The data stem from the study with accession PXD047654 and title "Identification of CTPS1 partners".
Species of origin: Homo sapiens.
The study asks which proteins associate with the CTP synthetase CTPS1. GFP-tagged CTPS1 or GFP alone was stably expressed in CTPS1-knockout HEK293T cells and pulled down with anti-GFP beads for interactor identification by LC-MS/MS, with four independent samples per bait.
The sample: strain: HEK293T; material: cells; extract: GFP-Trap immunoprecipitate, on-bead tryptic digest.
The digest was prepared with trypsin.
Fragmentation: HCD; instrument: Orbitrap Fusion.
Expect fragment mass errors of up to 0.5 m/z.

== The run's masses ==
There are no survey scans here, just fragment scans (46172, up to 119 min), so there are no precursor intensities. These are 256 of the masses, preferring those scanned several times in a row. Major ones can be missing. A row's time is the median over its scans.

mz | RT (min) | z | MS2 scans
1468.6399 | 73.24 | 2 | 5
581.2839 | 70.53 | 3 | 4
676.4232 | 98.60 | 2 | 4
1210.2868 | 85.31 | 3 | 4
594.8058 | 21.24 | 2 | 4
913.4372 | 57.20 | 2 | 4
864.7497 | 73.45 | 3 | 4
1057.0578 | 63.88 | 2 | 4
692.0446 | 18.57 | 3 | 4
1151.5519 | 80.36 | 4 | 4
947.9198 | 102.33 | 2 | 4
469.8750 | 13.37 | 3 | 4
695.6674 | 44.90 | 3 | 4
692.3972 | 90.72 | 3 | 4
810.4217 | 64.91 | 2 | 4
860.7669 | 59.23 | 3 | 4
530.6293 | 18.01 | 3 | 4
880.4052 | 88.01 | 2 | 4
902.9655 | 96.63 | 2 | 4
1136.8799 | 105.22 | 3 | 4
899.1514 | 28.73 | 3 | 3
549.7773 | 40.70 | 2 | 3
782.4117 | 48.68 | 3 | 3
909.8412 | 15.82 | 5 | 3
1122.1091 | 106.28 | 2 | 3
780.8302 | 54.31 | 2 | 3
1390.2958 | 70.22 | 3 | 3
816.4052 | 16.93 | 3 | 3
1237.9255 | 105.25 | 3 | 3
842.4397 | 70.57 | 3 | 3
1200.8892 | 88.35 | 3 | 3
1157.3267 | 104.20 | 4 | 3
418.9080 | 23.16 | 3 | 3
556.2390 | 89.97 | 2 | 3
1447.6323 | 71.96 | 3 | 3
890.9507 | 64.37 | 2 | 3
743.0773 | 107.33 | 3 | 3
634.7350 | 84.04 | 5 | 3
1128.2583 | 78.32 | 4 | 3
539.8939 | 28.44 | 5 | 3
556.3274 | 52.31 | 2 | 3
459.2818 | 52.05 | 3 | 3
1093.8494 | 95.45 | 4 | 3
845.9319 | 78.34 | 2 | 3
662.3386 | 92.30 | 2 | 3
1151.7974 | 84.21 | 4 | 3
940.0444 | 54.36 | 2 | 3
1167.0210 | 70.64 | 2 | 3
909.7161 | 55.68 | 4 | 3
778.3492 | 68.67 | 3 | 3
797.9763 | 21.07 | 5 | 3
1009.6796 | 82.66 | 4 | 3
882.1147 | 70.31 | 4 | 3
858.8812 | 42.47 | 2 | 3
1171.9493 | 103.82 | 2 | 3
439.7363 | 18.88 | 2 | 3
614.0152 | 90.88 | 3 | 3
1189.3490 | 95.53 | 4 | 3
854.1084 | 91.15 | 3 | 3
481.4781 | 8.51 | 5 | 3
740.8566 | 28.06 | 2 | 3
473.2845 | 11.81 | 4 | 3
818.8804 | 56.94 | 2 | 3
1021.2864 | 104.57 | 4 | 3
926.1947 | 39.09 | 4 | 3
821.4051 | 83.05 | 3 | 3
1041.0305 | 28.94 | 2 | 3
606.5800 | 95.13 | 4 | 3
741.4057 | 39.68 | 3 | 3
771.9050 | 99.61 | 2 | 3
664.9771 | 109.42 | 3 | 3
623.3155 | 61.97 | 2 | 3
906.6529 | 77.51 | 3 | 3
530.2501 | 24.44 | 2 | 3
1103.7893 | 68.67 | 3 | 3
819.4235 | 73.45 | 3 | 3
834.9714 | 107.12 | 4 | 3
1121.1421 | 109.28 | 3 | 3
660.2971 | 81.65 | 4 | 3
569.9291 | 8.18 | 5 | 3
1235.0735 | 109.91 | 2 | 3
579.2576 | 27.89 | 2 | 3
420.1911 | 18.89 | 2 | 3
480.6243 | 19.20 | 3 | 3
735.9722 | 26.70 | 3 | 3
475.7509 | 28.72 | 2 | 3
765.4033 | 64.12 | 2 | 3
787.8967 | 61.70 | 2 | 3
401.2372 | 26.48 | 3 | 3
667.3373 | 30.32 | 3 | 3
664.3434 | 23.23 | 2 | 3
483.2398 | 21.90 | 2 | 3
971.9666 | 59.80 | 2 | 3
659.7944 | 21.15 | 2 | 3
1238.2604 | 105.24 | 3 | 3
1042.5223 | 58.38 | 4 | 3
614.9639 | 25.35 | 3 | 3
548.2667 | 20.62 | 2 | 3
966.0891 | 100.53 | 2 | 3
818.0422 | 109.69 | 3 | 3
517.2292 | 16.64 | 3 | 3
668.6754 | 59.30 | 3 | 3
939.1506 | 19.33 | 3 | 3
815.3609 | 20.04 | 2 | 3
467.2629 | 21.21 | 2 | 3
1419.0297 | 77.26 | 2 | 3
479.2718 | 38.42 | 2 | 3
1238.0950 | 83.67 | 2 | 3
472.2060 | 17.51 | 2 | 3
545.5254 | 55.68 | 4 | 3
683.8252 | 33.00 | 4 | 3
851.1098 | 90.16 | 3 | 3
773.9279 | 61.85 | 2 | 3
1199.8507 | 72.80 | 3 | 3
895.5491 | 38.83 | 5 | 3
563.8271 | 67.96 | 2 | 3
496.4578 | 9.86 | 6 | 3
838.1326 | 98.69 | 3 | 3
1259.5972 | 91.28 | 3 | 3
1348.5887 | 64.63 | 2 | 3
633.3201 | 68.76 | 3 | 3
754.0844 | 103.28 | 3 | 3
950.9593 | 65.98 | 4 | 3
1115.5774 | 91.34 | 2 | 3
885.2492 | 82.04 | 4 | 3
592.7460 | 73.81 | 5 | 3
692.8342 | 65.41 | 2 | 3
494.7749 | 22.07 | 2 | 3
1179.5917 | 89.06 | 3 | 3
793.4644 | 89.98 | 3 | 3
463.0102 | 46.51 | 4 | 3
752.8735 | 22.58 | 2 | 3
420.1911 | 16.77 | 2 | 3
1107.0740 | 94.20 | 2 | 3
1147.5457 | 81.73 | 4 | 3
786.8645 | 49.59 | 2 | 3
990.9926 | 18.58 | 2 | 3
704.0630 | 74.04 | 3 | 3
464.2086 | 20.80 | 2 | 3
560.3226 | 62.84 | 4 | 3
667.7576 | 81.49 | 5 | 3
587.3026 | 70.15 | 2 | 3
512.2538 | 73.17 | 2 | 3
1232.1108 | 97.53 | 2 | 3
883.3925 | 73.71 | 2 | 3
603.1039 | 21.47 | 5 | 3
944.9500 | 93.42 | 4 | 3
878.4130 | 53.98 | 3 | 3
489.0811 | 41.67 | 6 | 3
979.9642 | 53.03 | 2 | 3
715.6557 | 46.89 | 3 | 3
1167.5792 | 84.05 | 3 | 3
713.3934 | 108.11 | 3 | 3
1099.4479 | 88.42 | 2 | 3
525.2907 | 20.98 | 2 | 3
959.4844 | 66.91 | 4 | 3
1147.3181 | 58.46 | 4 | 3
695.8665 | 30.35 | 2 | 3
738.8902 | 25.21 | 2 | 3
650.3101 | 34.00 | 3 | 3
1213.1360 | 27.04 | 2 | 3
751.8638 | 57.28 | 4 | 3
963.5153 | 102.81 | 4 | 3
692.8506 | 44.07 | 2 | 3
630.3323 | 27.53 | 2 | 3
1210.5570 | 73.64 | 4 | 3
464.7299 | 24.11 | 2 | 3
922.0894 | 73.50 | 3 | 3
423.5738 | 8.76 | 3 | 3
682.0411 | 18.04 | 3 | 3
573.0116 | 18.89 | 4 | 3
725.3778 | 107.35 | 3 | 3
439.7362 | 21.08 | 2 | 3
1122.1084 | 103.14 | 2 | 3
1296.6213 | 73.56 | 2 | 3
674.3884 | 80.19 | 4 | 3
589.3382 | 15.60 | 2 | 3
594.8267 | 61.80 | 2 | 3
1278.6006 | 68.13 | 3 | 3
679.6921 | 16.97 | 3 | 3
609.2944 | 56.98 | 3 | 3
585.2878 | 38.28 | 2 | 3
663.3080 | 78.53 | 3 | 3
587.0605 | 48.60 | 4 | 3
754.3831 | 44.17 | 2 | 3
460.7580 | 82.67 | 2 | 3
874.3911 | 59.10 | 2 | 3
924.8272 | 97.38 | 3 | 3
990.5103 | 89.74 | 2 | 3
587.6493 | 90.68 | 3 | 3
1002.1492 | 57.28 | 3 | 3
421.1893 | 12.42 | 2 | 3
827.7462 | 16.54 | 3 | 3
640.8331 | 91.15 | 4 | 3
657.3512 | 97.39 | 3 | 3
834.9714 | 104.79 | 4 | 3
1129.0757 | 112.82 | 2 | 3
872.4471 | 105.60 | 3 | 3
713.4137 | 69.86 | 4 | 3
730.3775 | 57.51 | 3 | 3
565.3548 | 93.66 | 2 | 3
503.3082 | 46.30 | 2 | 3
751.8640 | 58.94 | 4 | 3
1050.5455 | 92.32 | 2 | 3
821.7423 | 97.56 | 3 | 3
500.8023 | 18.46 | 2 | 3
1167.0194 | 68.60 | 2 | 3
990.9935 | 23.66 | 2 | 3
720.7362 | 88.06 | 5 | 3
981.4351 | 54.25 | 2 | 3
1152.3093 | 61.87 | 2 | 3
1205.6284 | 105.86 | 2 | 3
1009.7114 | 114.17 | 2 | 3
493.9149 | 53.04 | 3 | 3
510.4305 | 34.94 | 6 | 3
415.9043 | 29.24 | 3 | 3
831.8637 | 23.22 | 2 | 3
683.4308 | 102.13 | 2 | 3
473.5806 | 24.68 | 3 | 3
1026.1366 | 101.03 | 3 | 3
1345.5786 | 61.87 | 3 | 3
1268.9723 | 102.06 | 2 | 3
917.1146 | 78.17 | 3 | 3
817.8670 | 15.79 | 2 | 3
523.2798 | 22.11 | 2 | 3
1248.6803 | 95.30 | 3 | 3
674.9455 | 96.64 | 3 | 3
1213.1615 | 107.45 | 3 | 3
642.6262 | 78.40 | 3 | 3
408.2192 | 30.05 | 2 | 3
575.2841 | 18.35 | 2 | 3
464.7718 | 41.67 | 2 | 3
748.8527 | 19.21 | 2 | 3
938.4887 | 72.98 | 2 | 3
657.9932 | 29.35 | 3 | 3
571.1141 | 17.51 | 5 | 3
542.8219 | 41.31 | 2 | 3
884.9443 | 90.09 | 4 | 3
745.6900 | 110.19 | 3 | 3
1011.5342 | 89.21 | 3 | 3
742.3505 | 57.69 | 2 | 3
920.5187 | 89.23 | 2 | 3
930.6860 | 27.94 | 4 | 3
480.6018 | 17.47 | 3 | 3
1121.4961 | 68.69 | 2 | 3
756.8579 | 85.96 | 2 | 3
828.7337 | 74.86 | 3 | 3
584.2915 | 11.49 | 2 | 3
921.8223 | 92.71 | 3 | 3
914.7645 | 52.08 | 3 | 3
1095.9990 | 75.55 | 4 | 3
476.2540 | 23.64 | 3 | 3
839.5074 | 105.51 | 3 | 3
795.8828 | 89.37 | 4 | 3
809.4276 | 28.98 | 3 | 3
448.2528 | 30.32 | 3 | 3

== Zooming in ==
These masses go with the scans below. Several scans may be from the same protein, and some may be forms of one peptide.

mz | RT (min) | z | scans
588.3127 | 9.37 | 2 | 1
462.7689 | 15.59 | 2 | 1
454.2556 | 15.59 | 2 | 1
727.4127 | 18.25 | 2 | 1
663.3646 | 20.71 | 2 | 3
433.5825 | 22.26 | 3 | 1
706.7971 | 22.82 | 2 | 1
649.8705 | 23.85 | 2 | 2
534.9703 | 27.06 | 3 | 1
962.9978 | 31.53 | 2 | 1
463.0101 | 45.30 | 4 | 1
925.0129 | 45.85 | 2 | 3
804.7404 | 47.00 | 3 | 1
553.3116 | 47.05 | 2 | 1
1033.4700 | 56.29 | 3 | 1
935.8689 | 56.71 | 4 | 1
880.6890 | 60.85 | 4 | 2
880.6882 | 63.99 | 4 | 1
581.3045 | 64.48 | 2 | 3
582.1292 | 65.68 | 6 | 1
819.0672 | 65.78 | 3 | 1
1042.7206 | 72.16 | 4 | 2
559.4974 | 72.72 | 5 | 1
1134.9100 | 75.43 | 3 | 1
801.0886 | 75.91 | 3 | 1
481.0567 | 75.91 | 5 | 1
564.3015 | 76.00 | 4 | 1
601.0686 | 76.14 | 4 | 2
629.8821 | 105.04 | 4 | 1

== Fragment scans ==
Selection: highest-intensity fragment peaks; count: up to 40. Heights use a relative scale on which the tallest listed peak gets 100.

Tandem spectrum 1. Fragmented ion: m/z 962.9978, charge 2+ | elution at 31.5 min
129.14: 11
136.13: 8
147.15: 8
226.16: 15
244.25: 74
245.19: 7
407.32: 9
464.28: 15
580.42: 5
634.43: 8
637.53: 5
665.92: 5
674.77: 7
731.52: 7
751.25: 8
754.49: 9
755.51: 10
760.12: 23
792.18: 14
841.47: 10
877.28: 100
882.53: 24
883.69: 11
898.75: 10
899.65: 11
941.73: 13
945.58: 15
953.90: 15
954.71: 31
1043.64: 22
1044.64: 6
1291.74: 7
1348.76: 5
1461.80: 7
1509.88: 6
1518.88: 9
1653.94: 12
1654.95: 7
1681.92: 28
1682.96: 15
Peptide candidates:
  GDGIGPTRQPPSQGLGYPK | 0.99
Annotation: 129.14 [y1-18], 136.13 [imm. Y], 147.15 [y1], 226.16 [y2-18], 244.25 [y2], 407.32 [y3], 464.28 [y4], 580.42 [b7-18], 634.43 [y6], 637.53 [b13-18^2], 665.92 [b14-18^2], 674.77 [b14^2], 731.52 [b15^2], 754.49 [b8], 760.12 [b16^2], 792.18 [y15^2], 841.47 [b17^2], 877.28 [y17^2], 882.53 [b9], 883.69 [b9+i], 953.90 [parent-18^2], 1043.64 [y10], 1044.64 [y10+i], 1291.74 [b13], 1348.76 [b14], 1461.80 [b15], 1518.88 [b16], 1653.94 [a17], 1681.92 [b17], 1682.96 [b17+i]

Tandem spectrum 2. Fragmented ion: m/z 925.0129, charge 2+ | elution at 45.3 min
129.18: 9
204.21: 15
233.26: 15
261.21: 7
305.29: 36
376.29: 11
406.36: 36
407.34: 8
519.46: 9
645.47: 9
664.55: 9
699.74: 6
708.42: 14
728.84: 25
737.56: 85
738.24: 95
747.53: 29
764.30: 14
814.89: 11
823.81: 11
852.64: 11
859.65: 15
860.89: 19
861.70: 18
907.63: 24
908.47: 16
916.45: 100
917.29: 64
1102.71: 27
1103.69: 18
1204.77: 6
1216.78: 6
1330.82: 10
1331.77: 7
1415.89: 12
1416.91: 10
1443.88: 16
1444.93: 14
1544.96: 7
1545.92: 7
Peptide candidates:
  FLDIRLTKDNNLTTGK | 0.99
Annotation: 129.18 [y1-18], 204.21 [y2], 233.26 [a2], 261.21 [b2], 305.29 [y3], 376.29 [b3], 406.36 [y4], 407.34 [y4+i], 519.46 [y5], 645.47 [b5], 737.56 [y13^2], 747.53 [y7], 823.81 [b14^2], 859.65 [b7], 916.45 [parent-18^2], 1102.71 [b9], 1103.69 [b9+i], 1204.77 [y11], 1216.78 [b10], 1330.82 [b11], 1331.77 [b11+i], 1415.89 [a12], 1443.88 [b12], 1444.93 [b12+i], 1544.96 [b13], 1545.92 [b13+i]

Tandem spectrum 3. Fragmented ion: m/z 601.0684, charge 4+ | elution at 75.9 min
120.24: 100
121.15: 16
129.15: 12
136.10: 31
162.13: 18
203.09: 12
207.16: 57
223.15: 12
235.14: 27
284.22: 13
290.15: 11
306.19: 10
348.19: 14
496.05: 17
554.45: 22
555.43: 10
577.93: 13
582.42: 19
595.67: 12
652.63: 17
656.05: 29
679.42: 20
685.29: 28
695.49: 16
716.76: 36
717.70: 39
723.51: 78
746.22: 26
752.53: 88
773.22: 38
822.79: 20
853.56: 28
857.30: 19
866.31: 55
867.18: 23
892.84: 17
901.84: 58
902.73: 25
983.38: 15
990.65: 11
Peptide candidates:
  FSDSYASVIKALEHSALAINHK | 0.99
Annotation: 120.24 [imm. F], 129.15 [y1-18], 136.10 [imm. Y], 207.16 [a2], 235.14 [b2], 284.22 [y2], 348.19 [y6^2], 496.05 [y9^2], 577.93 [y16^3], 582.42 [y5], 652.63 [y12^2], 656.05 [y18^3], 695.49 [y6], 716.76 [y13^2], 723.51 [y20^3], 752.53 [b21^3 or y21^3], 773.22 [y14^2], 822.79 [y15^2], 853.56 [y8], 857.30 [b8 or y16-18^2], 866.31 [y16^2], 901.84 [y17^2], 983.38 [y18^2], 990.65 [y9]

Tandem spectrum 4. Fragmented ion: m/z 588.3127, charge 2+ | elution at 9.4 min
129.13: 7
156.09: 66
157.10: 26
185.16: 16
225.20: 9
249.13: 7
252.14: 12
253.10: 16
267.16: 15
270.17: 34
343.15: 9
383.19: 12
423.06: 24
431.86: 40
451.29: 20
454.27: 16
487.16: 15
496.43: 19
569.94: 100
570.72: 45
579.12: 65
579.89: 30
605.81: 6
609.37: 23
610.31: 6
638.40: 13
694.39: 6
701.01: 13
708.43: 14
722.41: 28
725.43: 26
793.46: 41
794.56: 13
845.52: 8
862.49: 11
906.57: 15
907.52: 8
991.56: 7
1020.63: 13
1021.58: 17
Peptide candidates:
  ALEHSALAINH | 0.99
Annotation: 156.09 [y1], 185.16 [b2], 252.14 [y2-18], 253.10 [y2-17], 270.17 [y2], 383.19 [y3], 431.86 [y8^2], 451.29 [b4], 454.27 [y4], 496.43 [y9^2], 579.12 [parent-18^2], 609.37 [b6], 610.31 [b6+i], 638.40 [y6], 694.39 [a7], 708.43 [y7-17], 722.41 [b7], 725.43 [y7], 793.46 [b8], 794.56 [b8+i], 845.52 [y8-17], 862.49 [y8], 906.57 [b9], 907.52 [b9+i], 991.56 [y9], 1020.63 [b10]

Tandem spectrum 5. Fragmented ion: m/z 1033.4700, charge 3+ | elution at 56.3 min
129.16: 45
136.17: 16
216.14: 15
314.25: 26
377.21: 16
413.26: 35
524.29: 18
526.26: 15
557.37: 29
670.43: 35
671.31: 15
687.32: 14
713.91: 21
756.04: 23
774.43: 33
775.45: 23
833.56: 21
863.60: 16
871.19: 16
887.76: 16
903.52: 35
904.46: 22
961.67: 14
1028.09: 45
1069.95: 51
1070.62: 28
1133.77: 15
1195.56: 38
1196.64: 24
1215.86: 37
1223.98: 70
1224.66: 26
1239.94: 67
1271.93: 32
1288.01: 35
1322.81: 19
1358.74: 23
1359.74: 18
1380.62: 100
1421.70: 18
Peptide candidates:
  KEDALLYQSKGYNDDYYEESYFTTR | 0.99
Annotation: 136.17 [imm. Y], 377.21 [y3], 524.29 [y4], 557.37 [b5], 670.43 [b6], 671.31 [b6+i], 687.32 [y5], 756.04 [b13^2], 774.43 [y6], 833.56 [b7], 871.19 [b15^2], 903.52 [y7], 904.46 [y7+i], 961.67 [b8 or y15^2], 1133.77 [y18^2], 1195.56 [y9], 1196.64 [y9+i], 1271.93 [y20^2], 1288.01 [b21^2], 1358.74 [y10], 1359.74 [y10+i]

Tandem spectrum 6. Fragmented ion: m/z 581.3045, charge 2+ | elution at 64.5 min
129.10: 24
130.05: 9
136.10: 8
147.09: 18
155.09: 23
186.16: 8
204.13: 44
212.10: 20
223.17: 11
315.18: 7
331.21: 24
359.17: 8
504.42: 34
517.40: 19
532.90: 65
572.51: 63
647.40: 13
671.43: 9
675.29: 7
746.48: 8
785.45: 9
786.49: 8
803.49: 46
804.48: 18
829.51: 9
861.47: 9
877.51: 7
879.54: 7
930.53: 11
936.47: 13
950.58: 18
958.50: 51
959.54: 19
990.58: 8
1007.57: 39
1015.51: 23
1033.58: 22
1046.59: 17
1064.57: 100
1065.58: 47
Peptide candidates:
  PGGFGVRGTEGK | 0.99
Annotation: 129.10 [y1-18], 147.09 [y1], 155.09 [b2], 186.16 [y2-18], 204.13 [y2], 212.10 [b3], 331.21 [a4], 359.17 [b4], 504.42 [y10^2], 532.90 [y11^2], 572.51 [parent-18^2], 647.40 [y6], 671.43 [b7], 746.48 [y7], 785.45 [y8-18], 803.49 [y8], 804.48 [y8+i], 829.51 [b9], 930.53 [a10], 950.58 [y9], 958.50 [b10], 959.54 [b10+i], 990.58 [y10-17], 1007.57 [y10], 1015.51 [b11], 1046.59 [y11-18], 1064.57 [y11], 1065.58 [y11+i]

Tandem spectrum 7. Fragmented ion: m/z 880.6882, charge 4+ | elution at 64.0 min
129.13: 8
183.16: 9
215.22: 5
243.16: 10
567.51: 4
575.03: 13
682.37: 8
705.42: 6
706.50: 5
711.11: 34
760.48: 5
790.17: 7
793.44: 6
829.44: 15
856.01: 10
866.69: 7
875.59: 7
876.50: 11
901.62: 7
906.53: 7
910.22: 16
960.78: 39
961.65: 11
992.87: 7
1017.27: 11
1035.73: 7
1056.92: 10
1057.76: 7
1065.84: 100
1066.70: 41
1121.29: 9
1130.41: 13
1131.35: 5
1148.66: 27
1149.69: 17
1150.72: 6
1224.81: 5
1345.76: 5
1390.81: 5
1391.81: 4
Peptide candidates:
  LEIKYIDSADLEPITSQEEPVRYHEAW[Dioxidation]QK | 0.30
Annotation: 129.13 [y1-18], 215.22 [a2], 243.16 [b2], 575.03 [b10^2], 711.11 [y17^3], 760.48 [b6], 866.69 [y13^2], 875.59 [b7], 876.50 [parent-18^4], 910.22 [y14^2], 960.78 [y15^2], 1017.27 [y16^2], 1056.92 [y17-18^2 or y17-17^2], 1065.84 [y17^2], 1121.29 [y18-18^2], 1148.66 [b10], 1390.81 [b12], 1391.81 [b12+i]

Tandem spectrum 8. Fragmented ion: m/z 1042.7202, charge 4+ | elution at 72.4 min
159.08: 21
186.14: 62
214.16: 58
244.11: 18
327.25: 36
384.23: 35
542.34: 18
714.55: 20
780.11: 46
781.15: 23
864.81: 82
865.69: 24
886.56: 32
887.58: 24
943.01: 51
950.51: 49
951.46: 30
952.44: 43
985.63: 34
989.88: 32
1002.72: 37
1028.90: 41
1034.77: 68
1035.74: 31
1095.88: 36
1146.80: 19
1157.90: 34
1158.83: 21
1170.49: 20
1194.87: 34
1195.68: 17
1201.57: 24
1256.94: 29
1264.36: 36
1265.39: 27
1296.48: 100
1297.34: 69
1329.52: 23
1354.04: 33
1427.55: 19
Peptide candidates:
  NVLGWQDANSTEFDPTTSHPVVVDMPEHNPGQM[Oxidation]GGTMR | 0.60
  NVLGWQDANSTEFDPTTSHPVVVDMPEHNPGQMGGTM[Oxidation]R | 0.30
Annotation (top candidate): 159.08 [imm. W], 186.14 [a2], 214.16 [b2], 327.25 [b3], 384.23 [b4], 542.34 [a5], 714.55 [y13^2], 780.11 [y14^2], 864.81 [y24^3], 950.51 [y9], 951.46 [y9+i], 1028.90 [y28^3], 1034.77 [y19^2], 1095.88 [y30^3], 1146.80 [y21^2], 1157.90 [y32^3], 1201.57 [y11], 1296.48 [y24^2], 1354.04 [y25^2], 1427.55 [y13 or y26^2]

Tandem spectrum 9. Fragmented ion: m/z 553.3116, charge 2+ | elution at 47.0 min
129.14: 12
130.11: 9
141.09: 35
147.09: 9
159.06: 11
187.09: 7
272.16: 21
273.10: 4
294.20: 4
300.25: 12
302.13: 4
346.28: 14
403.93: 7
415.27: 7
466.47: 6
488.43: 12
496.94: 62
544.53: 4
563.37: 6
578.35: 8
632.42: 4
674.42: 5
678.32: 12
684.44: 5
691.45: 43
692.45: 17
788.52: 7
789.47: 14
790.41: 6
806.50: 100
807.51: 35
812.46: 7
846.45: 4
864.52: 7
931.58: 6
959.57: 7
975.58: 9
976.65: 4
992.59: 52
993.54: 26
Peptide candidates:
  IWDLRQFK | 0.99
Annotation: 129.14 [y1-18], 147.09 [y1], 159.06 [imm. W], 272.16 [a2], 294.20 [y2], 300.25 [b2], 346.28 [y5^2], 403.93 [y6^2], 415.27 [b3], 496.94 [y7^2], 544.53 [parent-18^2], 578.35 [y4], 674.42 [y5-17], 684.44 [b5], 691.45 [y5], 692.45 [y5+i], 788.52 [y6-18], 789.47 [y6-17], 790.41 [y6-17+i], 806.50 [y6], 807.51 [y6+i], 812.46 [b6], 931.58 [a7], 959.57 [b7], 975.58 [y7-17], 976.65 [y7-17+i], 992.59 [y7], 993.54 [y7+i]

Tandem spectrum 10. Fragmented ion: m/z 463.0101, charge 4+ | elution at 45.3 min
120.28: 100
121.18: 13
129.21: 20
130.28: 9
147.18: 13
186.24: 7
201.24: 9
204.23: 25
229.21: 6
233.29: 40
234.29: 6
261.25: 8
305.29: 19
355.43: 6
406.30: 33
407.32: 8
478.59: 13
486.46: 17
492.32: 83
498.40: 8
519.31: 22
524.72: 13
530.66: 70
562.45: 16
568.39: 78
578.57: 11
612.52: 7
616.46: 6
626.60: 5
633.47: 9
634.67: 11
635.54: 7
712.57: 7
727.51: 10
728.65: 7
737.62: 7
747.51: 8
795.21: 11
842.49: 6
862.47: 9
The same neutral mass as scan 2, at another charge and at about the same time. Recurring here: that scan's b2, y2, y3, y4, y5, y7 and y13^2.
Peptide candidates:
  FLDIRLTKDNNLTTGK | 0.99
Annotation: 120.28 [imm. F], 129.21 [y1-18], 147.18 [y1], 186.24 [y2-18], 204.23 [y2], 233.29 [a2], 261.25 [b2], 305.29 [y3], 406.30 [y4], 407.32 [y4+i], 492.32 [y13^3], 519.31 [y5], 530.66 [y14^3], 568.39 [y15^3 or b15^3], 616.46 [y6-17], 633.47 [y6], 737.62 [y13^2], 747.51 [y7], 795.21 [y14^2], 862.47 [y8]

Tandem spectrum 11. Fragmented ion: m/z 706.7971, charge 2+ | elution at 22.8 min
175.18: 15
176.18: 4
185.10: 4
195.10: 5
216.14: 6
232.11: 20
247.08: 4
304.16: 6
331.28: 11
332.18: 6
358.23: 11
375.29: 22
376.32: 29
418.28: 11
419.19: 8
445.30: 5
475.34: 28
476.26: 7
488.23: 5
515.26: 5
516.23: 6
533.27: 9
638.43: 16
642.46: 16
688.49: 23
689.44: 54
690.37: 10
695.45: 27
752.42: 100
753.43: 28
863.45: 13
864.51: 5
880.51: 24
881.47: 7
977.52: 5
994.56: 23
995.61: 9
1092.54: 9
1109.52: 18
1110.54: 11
Peptide candidates:
  DGMDNQGGYGSVGR | 0.99
Annotation: 175.18 [y1], 232.11 [y2], 304.16 [b3], 331.28 [y3], 418.28 [y4], 419.19 [b4], 475.34 [y5], 476.26 [y5+i], 515.26 [b5-18], 516.23 [b5-17], 533.27 [b5], 638.43 [y6], 695.45 [y7], 752.42 [y8], 753.43 [y8+i], 863.45 [y9-17], 864.51 [y9-17+i], 880.51 [y9], 881.47 [y9+i], 994.56 [y10], 995.61 [y10+i], 1092.54 [y11-17], 1109.52 [y11], 1110.54 [y11+i]

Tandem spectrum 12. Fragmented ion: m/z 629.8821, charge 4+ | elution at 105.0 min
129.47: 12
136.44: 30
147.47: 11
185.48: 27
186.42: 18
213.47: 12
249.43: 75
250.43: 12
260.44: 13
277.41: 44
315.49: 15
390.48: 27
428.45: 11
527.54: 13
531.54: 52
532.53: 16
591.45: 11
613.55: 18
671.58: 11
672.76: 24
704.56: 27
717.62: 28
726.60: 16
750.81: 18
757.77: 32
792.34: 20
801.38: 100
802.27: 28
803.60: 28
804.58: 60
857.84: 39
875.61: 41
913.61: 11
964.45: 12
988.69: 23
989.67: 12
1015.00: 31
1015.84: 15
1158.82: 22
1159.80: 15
Peptide candidates:
  YILVTGGVISGIGKGIIASSVGTILK | 0.99
Annotation: 249.43 [a2], 260.44 [y2], 277.41 [b2], 390.48 [b3], 531.54 [y5], 532.53 [y5+i], 613.55 [y6-17], 672.76 [y14^2], 704.56 [b7], 717.62 [y7], 757.77 [y16^2], 792.34 [y17-18^2], 801.38 [y17^2], 803.60 [b8], 804.58 [y8], 857.84 [y18^2], 875.61 [y9], 964.45 [y21^2], 988.69 [y10], 989.67 [y10+i], 1015.00 [y22^2], 1158.82 [y12], 1159.80 [y12+i]

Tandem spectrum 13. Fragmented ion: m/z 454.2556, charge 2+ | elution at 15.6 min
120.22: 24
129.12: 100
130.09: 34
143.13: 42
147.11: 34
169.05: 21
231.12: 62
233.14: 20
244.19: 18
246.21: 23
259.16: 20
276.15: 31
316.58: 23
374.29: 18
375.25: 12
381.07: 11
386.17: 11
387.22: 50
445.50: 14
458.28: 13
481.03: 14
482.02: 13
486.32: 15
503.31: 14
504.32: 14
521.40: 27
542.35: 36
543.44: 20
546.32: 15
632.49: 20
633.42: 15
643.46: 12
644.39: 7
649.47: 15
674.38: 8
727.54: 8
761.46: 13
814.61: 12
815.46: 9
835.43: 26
Peptide candidates:
  [Gln->pyro-Glu]-QFQFKVK | 0.98
Annotation: 120.22 [imm. F], 129.12 [y1-18], 147.11 [y1], 231.12 [a2], 246.21 [y2], 259.16 [b2], 374.29 [y3], 387.22 [b3], 445.50 [parent-18^2], 521.40 [y4], 649.47 [y5], 761.46 [b6]

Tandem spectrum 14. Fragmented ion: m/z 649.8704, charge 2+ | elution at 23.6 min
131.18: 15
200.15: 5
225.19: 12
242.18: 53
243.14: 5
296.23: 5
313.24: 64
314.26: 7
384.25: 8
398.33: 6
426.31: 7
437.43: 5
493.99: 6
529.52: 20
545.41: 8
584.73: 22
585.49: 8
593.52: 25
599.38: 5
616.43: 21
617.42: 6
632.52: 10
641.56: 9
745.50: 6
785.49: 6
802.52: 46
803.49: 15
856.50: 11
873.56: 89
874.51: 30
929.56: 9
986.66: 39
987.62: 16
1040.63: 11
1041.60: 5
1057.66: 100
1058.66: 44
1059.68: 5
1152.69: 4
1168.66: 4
Peptide candidates:
  IQAIAWARNQK | 0.99
Annotation: 225.19 [b2-17], 242.18 [b2], 296.23 [b3-17], 313.24 [b3], 398.33 [a4], 426.31 [b4], 437.43 [y7^2], 493.99 [y8^2], 529.52 [y9^2], 545.41 [y4], 593.52 [y10^2], 599.38 [y5-17], 616.43 [y5], 617.42 [y5+i], 785.49 [y6-17], 802.52 [y6], 803.49 [y6+i], 856.50 [y7-17], 873.56 [y7], 874.51 [y7+i], 986.66 [y8], 987.62 [y8+i], 1040.63 [y9-17], 1041.60 [y9-17+i], 1057.66 [y9], 1058.66 [y9+i], 1152.69 [b10], 1168.66 [y10-17]

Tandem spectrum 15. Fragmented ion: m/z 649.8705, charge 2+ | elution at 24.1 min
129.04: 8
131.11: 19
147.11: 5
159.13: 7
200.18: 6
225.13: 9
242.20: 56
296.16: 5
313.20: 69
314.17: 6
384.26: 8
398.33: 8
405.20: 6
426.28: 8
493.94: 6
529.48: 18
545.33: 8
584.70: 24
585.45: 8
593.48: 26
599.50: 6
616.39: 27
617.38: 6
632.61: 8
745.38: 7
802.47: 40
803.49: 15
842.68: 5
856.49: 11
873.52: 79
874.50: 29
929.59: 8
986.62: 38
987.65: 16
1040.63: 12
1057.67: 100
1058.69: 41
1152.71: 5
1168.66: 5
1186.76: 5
The same precursor as scan 14. Recurring here: scan 14's y5, y6, y7, y8, y8^2, y9, y9^2 and y10^2.
Peptide candidates:
  IQAIAWARNQK | 0.99
Annotation: 129.04 [y1-18], 147.11 [y1], 159.13 [imm. W], 225.13 [b2-17], 242.20 [b2], 296.16 [b3-17], 313.20 [b3], 398.33 [a4], 426.28 [b4], 493.94 [y8^2], 529.48 [y9^2], 545.33 [y4], 593.48 [y10^2], 599.50 [y5-17], 616.39 [y5], 617.38 [y5+i], 802.47 [y6], 803.49 [y6+i], 856.49 [y7-17], 873.52 [y7], 874.50 [y7+i], 986.62 [y8], 987.65 [y8+i], 1040.63 [y9-17], 1057.67 [y9], 1058.69 [y9+i], 1152.71 [b10], 1168.66 [y10-17]

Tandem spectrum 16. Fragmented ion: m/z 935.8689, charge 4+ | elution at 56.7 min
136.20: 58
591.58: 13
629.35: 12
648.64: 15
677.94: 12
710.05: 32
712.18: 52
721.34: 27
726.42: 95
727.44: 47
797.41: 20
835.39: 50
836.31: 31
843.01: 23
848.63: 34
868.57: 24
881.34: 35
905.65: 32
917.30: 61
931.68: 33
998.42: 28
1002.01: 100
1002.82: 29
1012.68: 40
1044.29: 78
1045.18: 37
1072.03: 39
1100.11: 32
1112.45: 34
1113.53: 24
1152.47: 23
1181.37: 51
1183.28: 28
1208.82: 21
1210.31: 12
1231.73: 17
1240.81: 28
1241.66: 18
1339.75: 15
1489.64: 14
Peptide candidates:
  RGGDGYDGGYGGFDDYGGYNNYGYGNDGFDDRM[Oxidation]R picked at isotope +2 | 0.75
  RGGDGYDGGYGGFDDYGGYN[Deamidated]NYGYGNDGFDDRM[Oxidation]R picked at isotope +1 | 0.05
Annotation (top candidate): 136.20 [imm. Y], 710.05 [y12^2], 721.34 [b7], 835.39 [b9], 836.31 [b9+i], 848.63 [y14^2], 905.65 [y15^2], 998.42 [b10], 1044.29 [y18^2], 1112.45 [b12], 1113.53 [b12+i], 1183.28 [y20^2], 1240.81 [y21^2], 1489.64 [b15]

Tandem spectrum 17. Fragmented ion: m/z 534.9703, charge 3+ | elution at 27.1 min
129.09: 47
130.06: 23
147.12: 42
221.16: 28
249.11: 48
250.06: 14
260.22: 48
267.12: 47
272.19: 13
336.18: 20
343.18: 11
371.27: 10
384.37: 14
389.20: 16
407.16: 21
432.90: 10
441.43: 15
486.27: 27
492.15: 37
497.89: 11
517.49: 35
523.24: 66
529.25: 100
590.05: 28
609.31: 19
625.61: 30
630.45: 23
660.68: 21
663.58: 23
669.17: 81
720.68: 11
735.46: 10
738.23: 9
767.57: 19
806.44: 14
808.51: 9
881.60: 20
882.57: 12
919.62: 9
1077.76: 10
Peptide candidates:
  EHSALAINHKLEIK | 0.99
Annotation: 129.09 [y1-18], 147.12 [y1], 249.11 [b2-18], 260.22 [y2], 267.12 [b2], 336.18 [b3-18], 371.27 [y3-18], 384.37 [y6^2], 389.20 [y3], 407.16 [b4-18], 441.43 [y7^2], 492.15 [y13^3], 497.89 [y8^2], 529.25 [parent-18^3], 590.05 [y10^2], 609.31 [b6], 625.61 [y11^2], 630.45 [y5], 663.58 [b12-18^2], 669.17 [y12^2], 767.57 [y6], 881.60 [y7], 882.57 [y7+i]

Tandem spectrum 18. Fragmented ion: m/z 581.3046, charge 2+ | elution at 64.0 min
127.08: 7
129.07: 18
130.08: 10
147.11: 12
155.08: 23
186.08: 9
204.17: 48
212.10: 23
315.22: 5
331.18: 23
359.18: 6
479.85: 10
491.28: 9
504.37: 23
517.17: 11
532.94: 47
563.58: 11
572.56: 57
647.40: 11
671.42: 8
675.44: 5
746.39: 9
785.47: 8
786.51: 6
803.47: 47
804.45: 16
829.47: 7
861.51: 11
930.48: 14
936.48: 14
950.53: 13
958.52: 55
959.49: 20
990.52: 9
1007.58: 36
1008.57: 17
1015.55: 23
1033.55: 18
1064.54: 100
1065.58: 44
The same precursor as scan 6. Recurring here: that scan's y6, y7, y8, y9, y10, y10^2, y11 and y11^2.
Peptide candidates:
  PGGFGVRGTEGK | 0.99
Annotation: 127.08 [a2], 129.07 [y1-18], 147.11 [y1], 155.08 [b2], 186.08 [y2-18], 204.17 [y2], 212.10 [b3], 331.18 [a4], 359.18 [b4], 479.85 [b10^2], 491.28 [y5], 504.37 [y10^2], 532.94 [y11^2], 572.56 [parent-18^2], 647.40 [y6], 671.42 [b7], 746.39 [y7], 785.47 [y8-18], 803.47 [y8], 804.45 [y8+i], 829.47 [b9], 930.48 [a10], 950.53 [y9], 958.52 [b10], 959.49 [b10+i], 990.52 [y10-17], 1007.58 [y10], 1008.57 [y10+i], 1015.55 [b11], 1064.54 [y11], 1065.58 [y11+i]

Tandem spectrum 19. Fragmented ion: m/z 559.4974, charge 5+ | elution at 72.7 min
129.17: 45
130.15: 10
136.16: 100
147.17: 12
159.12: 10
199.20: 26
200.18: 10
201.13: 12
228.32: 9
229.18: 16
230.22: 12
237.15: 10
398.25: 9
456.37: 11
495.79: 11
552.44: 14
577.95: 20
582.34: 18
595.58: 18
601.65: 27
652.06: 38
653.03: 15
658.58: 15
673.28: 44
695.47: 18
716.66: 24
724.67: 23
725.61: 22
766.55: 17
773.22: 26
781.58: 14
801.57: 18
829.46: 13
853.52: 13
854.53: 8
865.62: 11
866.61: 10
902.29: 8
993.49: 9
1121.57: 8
Compared with scan 3, this peptide measures about 392.21 Da heavier. Recurring here: that scan's y5, y6, y8, y9^2, y13^2, y14^2 and y16^3.
Peptide candidates:
  YTKFSDSYASVIKALEHSALAINHK | 0.99
Annotation: 129.17 [y1-18], 136.16 [imm. Y], 147.17 [y1], 237.15 [a2], 398.25 [y3], 495.79 [y9^2], 577.95 [y16^3], 582.34 [y5], 601.65 [y17^3], 652.06 [y12^2], 673.28 [b12-18^2 or b12-17^2], 695.47 [y6], 716.66 [y13^2], 766.55 [y7], 773.22 [y14^2], 781.58 [b14^2], 829.46 [b7], 853.52 [y8], 854.53 [y8+i]

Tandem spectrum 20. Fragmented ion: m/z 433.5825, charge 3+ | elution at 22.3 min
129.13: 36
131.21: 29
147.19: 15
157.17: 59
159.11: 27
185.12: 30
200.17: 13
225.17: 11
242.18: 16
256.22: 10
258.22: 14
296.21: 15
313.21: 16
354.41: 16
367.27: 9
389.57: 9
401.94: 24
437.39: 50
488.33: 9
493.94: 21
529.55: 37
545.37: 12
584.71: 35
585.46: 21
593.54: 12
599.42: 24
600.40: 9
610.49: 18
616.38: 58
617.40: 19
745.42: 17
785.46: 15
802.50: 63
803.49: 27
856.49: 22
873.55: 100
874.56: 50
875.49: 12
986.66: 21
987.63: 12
Same neutral mass as scan 14, in a different charge state. The peaks in common include scan 14's y5, y6, y7, y7^2, y8, y8^2, y9^2 and y10^2.
Peptide candidates:
  IQAIAWARNQK | 0.99
Annotation: 129.13 [y1-18], 147.19 [y1], 157.17 [b3^2], 159.11 [imm. W], 225.17 [b2-17], 242.18 [b2], 258.22 [y2-17], 296.21 [b3-17], 313.21 [b3], 401.94 [y6^2], 437.39 [y7^2], 493.94 [y8^2], 529.55 [y9^2], 545.37 [y4], 593.54 [y10^2], 599.42 [y5-17], 600.40 [y5-17+i], 616.38 [y5], 617.40 [y5+i], 785.46 [y6-17], 802.50 [y6], 803.49 [y6+i], 856.49 [y7-17], 873.55 [y7], 874.56 [y7+i], 986.66 [y8], 987.63 [y8+i]

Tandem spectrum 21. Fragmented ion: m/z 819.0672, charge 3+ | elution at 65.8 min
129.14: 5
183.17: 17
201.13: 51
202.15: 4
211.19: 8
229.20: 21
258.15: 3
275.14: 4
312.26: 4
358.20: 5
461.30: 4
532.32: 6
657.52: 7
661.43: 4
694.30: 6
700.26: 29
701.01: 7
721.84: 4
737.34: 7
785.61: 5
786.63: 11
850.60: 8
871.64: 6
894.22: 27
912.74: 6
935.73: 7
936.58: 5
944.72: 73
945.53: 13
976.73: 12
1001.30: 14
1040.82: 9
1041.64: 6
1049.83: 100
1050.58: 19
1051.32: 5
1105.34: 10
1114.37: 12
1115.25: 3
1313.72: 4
Peptide candidates:
  DLEPITSQEEPVRYHEAWQK | 0.99
Annotation: 129.14 [y1-18], 201.13 [a2], 211.19 [b2-18], 229.20 [b2], 258.15 [y2-17], 275.14 [y2], 358.20 [b3], 461.30 [y3], 532.32 [y4], 657.52 [y10^2], 661.43 [y5], 700.26 [y17^3], 721.84 [y11^2], 786.63 [y12^2], 850.60 [y13^2], 894.22 [y14^2], 944.72 [y15^2], 1001.30 [y16^2], 1040.82 [y17-18^2 or y17-17^2], 1049.83 [y17^2], 1105.34 [y18-18^2 or y18-17^2], 1114.37 [y18^2], 1313.72 [y10]

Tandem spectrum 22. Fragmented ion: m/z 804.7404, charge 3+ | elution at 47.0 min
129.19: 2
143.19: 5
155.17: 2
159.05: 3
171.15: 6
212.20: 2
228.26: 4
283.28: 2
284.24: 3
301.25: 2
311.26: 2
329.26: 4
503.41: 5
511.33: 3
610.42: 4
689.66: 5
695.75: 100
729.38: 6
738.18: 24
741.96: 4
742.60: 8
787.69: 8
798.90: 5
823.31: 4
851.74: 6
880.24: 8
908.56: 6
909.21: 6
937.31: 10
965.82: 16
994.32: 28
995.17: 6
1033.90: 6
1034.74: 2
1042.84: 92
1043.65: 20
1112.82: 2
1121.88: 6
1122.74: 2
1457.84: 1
Peptide candidates:
  AVGTPGGGGGGAVPGISAMSRGDLSQR | 0.99
Annotation: 143.19 [a2], 171.15 [b2], 228.26 [b3], 329.26 [b4], 503.41 [y4], 695.75 [y23^3], 738.18 [y14^2], 787.69 [y15^2], 798.90 [parent-18^3], 823.31 [y16^2], 851.74 [y17^2], 880.24 [y18^2], 908.56 [y19^2], 937.31 [y20^2], 965.82 [y21^2], 994.32 [y22^2], 1042.84 [y23^2], 1121.88 [y25^2]

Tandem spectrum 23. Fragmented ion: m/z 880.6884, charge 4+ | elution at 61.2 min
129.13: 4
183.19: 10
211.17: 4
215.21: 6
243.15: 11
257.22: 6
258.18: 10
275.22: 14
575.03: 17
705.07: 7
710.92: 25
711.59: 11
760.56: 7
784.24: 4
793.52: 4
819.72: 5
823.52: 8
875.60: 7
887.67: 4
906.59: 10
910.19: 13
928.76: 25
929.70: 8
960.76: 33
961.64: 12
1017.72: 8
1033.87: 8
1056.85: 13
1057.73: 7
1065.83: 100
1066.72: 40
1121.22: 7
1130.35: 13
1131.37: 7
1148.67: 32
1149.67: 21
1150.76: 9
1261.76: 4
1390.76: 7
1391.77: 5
Peptide candidates:
  LEIKYIDSADLEPITSQEEPVRYHEAW[Dioxidation]QK | 0.30
Annotation: 129.13 [y1-18], 215.21 [a2], 243.15 [b2], 257.22 [y2-18], 258.18 [y2-17], 275.22 [y2], 575.03 [b10^2], 710.92 [y17^3], 760.56 [b6], 875.60 [b7], 910.19 [y14^2], 960.76 [y15^2], 1056.85 [y17-18^2], 1065.83 [y17^2], 1121.22 [y18-18^2], 1130.35 [y18^2], 1148.67 [b10], 1261.76 [b11], 1390.76 [b12], 1391.77 [b12+i]

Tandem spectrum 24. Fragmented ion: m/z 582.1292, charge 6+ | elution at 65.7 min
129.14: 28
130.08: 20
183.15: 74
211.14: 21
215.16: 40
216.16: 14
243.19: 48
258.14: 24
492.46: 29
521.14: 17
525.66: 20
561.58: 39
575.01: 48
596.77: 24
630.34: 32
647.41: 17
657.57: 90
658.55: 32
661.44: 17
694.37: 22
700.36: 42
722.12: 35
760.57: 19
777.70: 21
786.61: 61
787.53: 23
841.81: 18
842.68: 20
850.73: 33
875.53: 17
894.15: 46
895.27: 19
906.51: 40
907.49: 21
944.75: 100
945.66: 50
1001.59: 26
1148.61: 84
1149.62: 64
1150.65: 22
Against scan 21, this peptide measures about 1032.55 Da heavier. The peaks in common include scan 21's y5, y10^2, y11^2, y12^2, y14^2, y15^2 and y17^3.
Peptide candidates:
  LEIKYIDSADLEPITSQEEPVRYHEAWQK | 0.99
Annotation: 129.14 [y1-18], 215.16 [a2], 243.19 [b2], 258.14 [y2-17], 575.01 [b10^2], 630.34 [y15^3 or b5-17], 647.41 [b5], 657.57 [y10^2], 661.44 [y5], 700.36 [y17^3], 722.12 [y11^2], 760.57 [b6], 786.61 [y12^2], 875.53 [b7], 894.15 [y14^2], 944.75 [y15^2], 1148.61 [b10], 1149.62 [b10+i]

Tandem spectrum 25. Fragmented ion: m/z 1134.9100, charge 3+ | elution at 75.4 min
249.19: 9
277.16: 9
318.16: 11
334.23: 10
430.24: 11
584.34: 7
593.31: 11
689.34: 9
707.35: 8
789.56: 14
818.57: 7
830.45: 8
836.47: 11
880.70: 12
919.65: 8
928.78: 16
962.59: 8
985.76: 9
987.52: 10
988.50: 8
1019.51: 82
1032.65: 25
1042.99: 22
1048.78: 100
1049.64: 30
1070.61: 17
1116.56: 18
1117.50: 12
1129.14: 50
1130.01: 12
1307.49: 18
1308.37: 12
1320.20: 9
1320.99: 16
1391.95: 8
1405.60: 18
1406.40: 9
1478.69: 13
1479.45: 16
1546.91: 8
Peptide candidates:
  YLGINSDGLVVGRSDAIGPREQ[Deamidated]WEPVFQNGK | 0.25
  YLGIN[Deamidated]SDGLVVGRSDAIGPREQWEPVFQNGK | 0.10
Annotation (top candidate): 249.19 [a2], 277.16 [b2], 318.16 [y3], 334.23 [b3], 593.31 [y5], 707.35 [b14-18^2], 789.56 [y7], 928.78 [y16^2], 1032.65 [b10], 1042.99 [y29^3], 1129.14 [parent-18^3], 1307.49 [b24^2], 1320.99 [y24^2], 1405.60 [b26^2], 1478.69 [y27^2], 1479.45 [b27^2], 1546.91 [b15]

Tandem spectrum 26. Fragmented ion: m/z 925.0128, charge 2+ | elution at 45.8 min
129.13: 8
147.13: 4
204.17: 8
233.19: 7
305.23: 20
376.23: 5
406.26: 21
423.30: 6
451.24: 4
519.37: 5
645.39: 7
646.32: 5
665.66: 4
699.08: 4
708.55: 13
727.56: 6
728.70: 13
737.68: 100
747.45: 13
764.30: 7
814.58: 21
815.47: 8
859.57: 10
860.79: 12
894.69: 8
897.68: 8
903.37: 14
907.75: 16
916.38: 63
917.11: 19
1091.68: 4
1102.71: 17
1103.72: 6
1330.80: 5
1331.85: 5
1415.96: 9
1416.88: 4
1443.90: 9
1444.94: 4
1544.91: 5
The same precursor as scan 2. Recurring here: that scan's b12, b13, y2, y3, y4, y5, y7 and y13^2.
Peptide candidates:
  FLDIRLTKDNNLTTGK | 0.99
Annotation: 129.13 [y1-18], 147.13 [y1], 204.17 [y2], 233.19 [a2], 305.23 [y3], 376.23 [b3], 406.26 [y4], 519.37 [y5], 645.39 [b5], 728.70 [y13-18^2], 737.68 [y13^2], 747.45 [y7], 814.58 [b14-18^2], 859.57 [b7], 916.38 [parent-18^2], 1091.68 [y10], 1102.71 [b9], 1103.72 [b9+i], 1330.80 [b11], 1331.85 [b11+i], 1443.90 [b12], 1444.94 [b12+i], 1544.91 [b13]

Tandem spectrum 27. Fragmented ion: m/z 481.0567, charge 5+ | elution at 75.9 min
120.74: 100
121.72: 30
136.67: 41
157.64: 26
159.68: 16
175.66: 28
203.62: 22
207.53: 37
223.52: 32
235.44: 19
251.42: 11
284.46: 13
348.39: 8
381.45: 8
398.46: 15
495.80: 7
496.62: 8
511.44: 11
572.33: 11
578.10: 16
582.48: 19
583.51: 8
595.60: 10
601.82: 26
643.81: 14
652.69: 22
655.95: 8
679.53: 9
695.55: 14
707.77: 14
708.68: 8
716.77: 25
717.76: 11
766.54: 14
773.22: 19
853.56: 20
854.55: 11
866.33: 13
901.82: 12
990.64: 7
The same neutral mass as scan 3, in a different charge state and at about the same time. Recurring here: that scan's y9, y9^2, y12^2, y13^2, y14^2, y16^2, y16^3 and y18^3.
Peptide candidates:
  FSDSYASVIKALEHSALAINHK | 0.99
Annotation: 207.53 [a2], 284.46 [y2], 348.39 [y6^2], 381.45 [y3-17], 398.46 [y3], 495.80 [y9^2], 511.44 [y4], 578.10 [y16^3], 582.48 [y5], 583.51 [y5+i], 652.69 [y12^2], 655.95 [y18^3], 695.55 [y6], 707.77 [y13-18^2], 716.77 [y13^2], 766.54 [y7], 773.22 [y14^2], 853.56 [y8], 854.55 [y8+i], 866.33 [y16^2], 901.82 [y17^2 or b17-18^2], 990.64 [y9]

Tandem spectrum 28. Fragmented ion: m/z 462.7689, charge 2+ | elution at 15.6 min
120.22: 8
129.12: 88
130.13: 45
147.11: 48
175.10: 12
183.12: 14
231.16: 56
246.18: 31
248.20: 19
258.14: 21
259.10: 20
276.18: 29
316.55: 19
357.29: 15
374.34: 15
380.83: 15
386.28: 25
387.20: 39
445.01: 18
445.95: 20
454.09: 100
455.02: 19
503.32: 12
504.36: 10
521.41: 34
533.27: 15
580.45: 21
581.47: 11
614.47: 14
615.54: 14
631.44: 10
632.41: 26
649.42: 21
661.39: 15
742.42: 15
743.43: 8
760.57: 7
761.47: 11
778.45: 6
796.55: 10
Compared with scan 13, the neutral mass is about 17.03 Da heavier. Recurring here: scan 13's y1, y2, y3, y4 and y5. Shifted by that mass: that scan's b2 to 276.18, b6 to 778.45.
Peptide candidates:
  QFQFKVK | 0.99
Annotation: 120.22 [imm. F], 129.12 [y1-18], 147.11 [y1], 246.18 [y2], 248.20 [a2], 258.14 [b2-18], 276.18 [b2], 357.29 [y3-17], 374.34 [y3], 386.28 [b3-18], 387.20 [b3-17], 454.09 [parent-18^2], 521.41 [y4], 533.27 [b4-18], 631.44 [y5-18], 632.41 [y5-17], 649.42 [y5], 661.39 [b5-18], 760.57 [b6-18], 761.47 [b6-17], 778.45 [b6], 796.55 [y6]

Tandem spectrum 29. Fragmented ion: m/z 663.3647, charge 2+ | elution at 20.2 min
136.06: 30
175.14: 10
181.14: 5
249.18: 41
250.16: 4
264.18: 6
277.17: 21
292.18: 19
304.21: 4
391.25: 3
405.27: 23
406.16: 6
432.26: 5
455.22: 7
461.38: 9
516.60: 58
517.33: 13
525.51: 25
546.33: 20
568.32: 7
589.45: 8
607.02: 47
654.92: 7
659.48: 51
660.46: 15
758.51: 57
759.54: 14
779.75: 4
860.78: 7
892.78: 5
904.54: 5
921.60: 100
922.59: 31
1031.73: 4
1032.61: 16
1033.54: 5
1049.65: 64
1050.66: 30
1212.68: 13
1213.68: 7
Peptide candidates:
  IYQYVINKER | 0.99
Annotation: 136.06 [imm. Y], 175.14 [y1], 249.18 [a2], 277.17 [b2], 304.21 [y2], 405.27 [b3], 406.16 [b3+i], 432.26 [y3], 461.38 [y7^2], 525.51 [y8^2], 546.33 [y4], 568.32 [b4], 607.02 [y9^2], 659.48 [y5], 660.46 [y5+i], 758.51 [y6], 759.54 [y6+i], 904.54 [y7-17], 921.60 [y7], 922.59 [y7+i], 1031.73 [y8-18], 1032.61 [y8-17], 1033.54 [y8-17+i], 1049.65 [y8], 1050.66 [y8+i], 1212.68 [y9], 1213.68 [y9+i]

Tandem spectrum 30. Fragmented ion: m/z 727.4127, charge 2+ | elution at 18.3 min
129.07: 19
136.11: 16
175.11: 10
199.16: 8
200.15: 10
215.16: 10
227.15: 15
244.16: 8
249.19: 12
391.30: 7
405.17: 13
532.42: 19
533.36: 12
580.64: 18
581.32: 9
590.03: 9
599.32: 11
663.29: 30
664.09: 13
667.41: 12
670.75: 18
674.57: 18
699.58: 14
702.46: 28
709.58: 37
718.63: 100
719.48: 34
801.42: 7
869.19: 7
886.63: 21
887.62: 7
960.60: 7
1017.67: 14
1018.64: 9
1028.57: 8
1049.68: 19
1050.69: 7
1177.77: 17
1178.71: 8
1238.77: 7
Relative to scan 29, this peptide measures about 128.10 Da heavier. The peaks in common include scan 29's b3. Shifted by that mass: that scan's y4 to 674.57 (y5 here), y6 to 886.63 (y7 here), y7 to 1049.68 (y8 here), y8 to 1177.77 (y9 here).
Peptide candidates:
  IYQYVINKERK | 0.99
Annotation: 129.07 [y1-18], 136.11 [imm. Y], 249.19 [a2], 405.17 [b3], 580.64 [y9-18^2], 667.41 [b5], 674.57 [y5], 718.63 [parent-18^2], 886.63 [y7], 887.62 [y7+i], 1049.68 [y8], 1050.69 [y8+i], 1177.77 [y9], 1178.71 [y9+i]

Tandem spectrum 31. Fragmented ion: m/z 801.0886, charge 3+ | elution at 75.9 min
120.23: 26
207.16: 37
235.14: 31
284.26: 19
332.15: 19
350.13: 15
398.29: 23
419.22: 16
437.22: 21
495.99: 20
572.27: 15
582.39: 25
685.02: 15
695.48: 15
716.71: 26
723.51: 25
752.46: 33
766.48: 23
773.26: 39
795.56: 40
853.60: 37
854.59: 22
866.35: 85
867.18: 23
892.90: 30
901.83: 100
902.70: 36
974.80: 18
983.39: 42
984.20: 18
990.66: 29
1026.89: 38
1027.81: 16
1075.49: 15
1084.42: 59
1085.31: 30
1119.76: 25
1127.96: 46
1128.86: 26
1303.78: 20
The same neutral mass as scan 3, in a different charge state and at about the same time. The peaks in common include scan 3's y9, y9^2, y13^2, y14^2, y16^2, y17^2, y18^2 and y20^3.
Peptide candidates:
  FSDSYASVIKALEHSALAINHK | 0.99
Annotation: 120.23 [imm. F], 207.16 [a2], 235.14 [b2], 284.26 [y2], 332.15 [b3-18], 350.13 [b3], 398.29 [y3], 419.22 [b4-18], 437.22 [b4], 495.99 [y9^2], 572.27 [a5], 582.39 [y5], 685.02 [y19^3], 695.48 [y6], 716.71 [y13^2], 723.51 [y20^3], 752.46 [y21^3 or b21^3], 766.48 [y7], 773.26 [y14^2], 853.60 [y8], 854.59 [y8+i], 866.35 [y16^2], 901.83 [y17^2], 983.39 [y18^2], 990.66 [y9], 1026.89 [y19^2], 1084.42 [y20^2], 1119.76 [y10 or b21-17^2], 1127.96 [y21^2 or b21^2], 1303.78 [y12]

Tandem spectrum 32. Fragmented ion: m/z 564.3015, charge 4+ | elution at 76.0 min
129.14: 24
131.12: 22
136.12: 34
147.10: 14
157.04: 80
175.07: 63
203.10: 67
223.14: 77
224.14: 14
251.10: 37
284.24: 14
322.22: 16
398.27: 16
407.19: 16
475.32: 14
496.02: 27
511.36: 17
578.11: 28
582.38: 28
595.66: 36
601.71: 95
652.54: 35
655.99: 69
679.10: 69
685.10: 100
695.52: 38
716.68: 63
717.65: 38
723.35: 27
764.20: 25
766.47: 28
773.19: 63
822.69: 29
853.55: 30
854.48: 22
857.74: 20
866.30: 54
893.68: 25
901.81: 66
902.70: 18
Against scan 31, the neutral mass is about 147.07 Da lighter. The peaks in common include scan 31's y8, y9^2, y13^2, y14^2, y16^2, y17^2, y19^3 and y20^3. Shifted by that mass: scan 31's b3 to 203.10 (b2 here).
Peptide candidates:
  SDSYASVIKALEHSALAINHK | 0.99
Annotation: 129.14 [y1-18], 136.12 [imm. Y], 147.10 [y1], 175.07 [a2], 203.10 [b2], 284.24 [y2], 398.27 [y3], 496.02 [y9^2], 511.36 [y4], 582.38 [y5], 601.71 [y17^3], 652.54 [y12^2], 655.99 [y18^3], 685.10 [y19^3], 695.52 [y6], 716.68 [y13^2], 723.35 [y20^3], 764.20 [y14-18^2], 766.47 [y7], 773.19 [y14^2], 822.69 [y15^2], 853.55 [y8], 866.30 [y16^2], 901.81 [y17^2]

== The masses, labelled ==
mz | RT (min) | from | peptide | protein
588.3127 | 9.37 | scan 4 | ALEHSALAINH | CTPS1 (or a close relative)
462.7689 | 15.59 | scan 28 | QFQFKVK | CTPS1
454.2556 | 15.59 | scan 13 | [Gln->pyro-Glu]-QFQFKVK | CTPS1
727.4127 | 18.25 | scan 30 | IYQYVINKERK | CTPS1
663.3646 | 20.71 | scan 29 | IYQYVINKER | CTPS1
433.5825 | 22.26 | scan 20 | IQAIAWARNQK | CTPS1
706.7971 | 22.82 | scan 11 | DGMDNQGGYGSVGR | HNRNPH3
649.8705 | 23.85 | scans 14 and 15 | IQAIAWARNQK | CTPS1
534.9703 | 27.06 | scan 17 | EHSALAINHKLEIK | CTPS1
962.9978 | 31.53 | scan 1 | GDGIGPTRQPPSQGLGYPK | PRRC2A
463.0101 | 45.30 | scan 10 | FLDIRLTKDNNLTTGK | CTPS1
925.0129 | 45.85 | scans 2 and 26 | FLDIRLTKDNNLTTGK | CTPS1
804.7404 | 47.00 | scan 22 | AVGTPGGGGGGAVPGISAMSRGDLSQR | PRRC2A
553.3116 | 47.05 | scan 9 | IWDLRQFK | GRWD1
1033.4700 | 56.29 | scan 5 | KEDALLYQSKGYNDDYYEESYFTTR | EMD
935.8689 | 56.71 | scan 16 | RGGDGYDGGYGGFDDYGGYNNYGYGNDGFDDRM[Oxidation]R picked at isotope +2 (uncertain) | HNRNPH3, if the peptide is right
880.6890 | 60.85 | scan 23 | LEIKYIDSADLEPITSQEEPVRYHEAW[Dioxidation]QK (only a guess) | CTPS1, if the peptide is right
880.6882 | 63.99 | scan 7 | LEIKYIDSADLEPITSQEEPVRYHEAW[Dioxidation]QK (only a guess) | CTPS1, if the peptide is right
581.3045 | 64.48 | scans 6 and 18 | PGGFGVRGTEGK | CTPS1
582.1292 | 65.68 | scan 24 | LEIKYIDSADLEPITSQEEPVRYHEAWQK | CTPS1
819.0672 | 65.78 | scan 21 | DLEPITSQEEPVRYHEAWQK | CTPS1
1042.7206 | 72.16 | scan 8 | NVLGWQDANSTEFDPTTSHPVVVDMPEHNPGQM[Oxidation]GGTMR (site uncertain) | CTPS1
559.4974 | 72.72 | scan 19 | YTKFSDSYASVIKALEHSALAINHK | CTPS1
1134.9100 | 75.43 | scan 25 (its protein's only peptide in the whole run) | YLGINSDGLVVGRSDAIGPREQ[Deamidated]WEPVFQNGK (only a guess) | FRG1, if the peptide is right (rests on one peptide)
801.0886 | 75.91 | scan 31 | FSDSYASVIKALEHSALAINHK | CTPS1
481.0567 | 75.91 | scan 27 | FSDSYASVIKALEHSALAINHK | CTPS1
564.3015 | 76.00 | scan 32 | SDSYASVIKALEHSALAINHK | CTPS1
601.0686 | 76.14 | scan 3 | FSDSYASVIKALEHSALAINHK | CTPS1
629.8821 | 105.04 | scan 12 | YILVTGGVISGIGKGIIASSVGTILK | CTPS1

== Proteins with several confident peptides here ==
- Scans 1 and 22: 2 peptides of Protein PRRC2A (PRRC2A, P48634). These scans cover residues 620-638 and 1350-1376 of its 2157 residues.
- Scans 2, 3, 4, 6, 8, 10, 12, 13, 14, 15, 17, 18, 19, 20, 21, 24, 26, 27, 28, 29, 30, 31 and 32: 15 peptides of CTP synthase 1 (CTPS1, P17812). These scans cover residues 3-28, 77-103, 165-171, 307-360, 370-392 and 412-449 of its 591 residues. 1 of the peptides could also come from a close relative. Scans 7 and 23 may belong here too.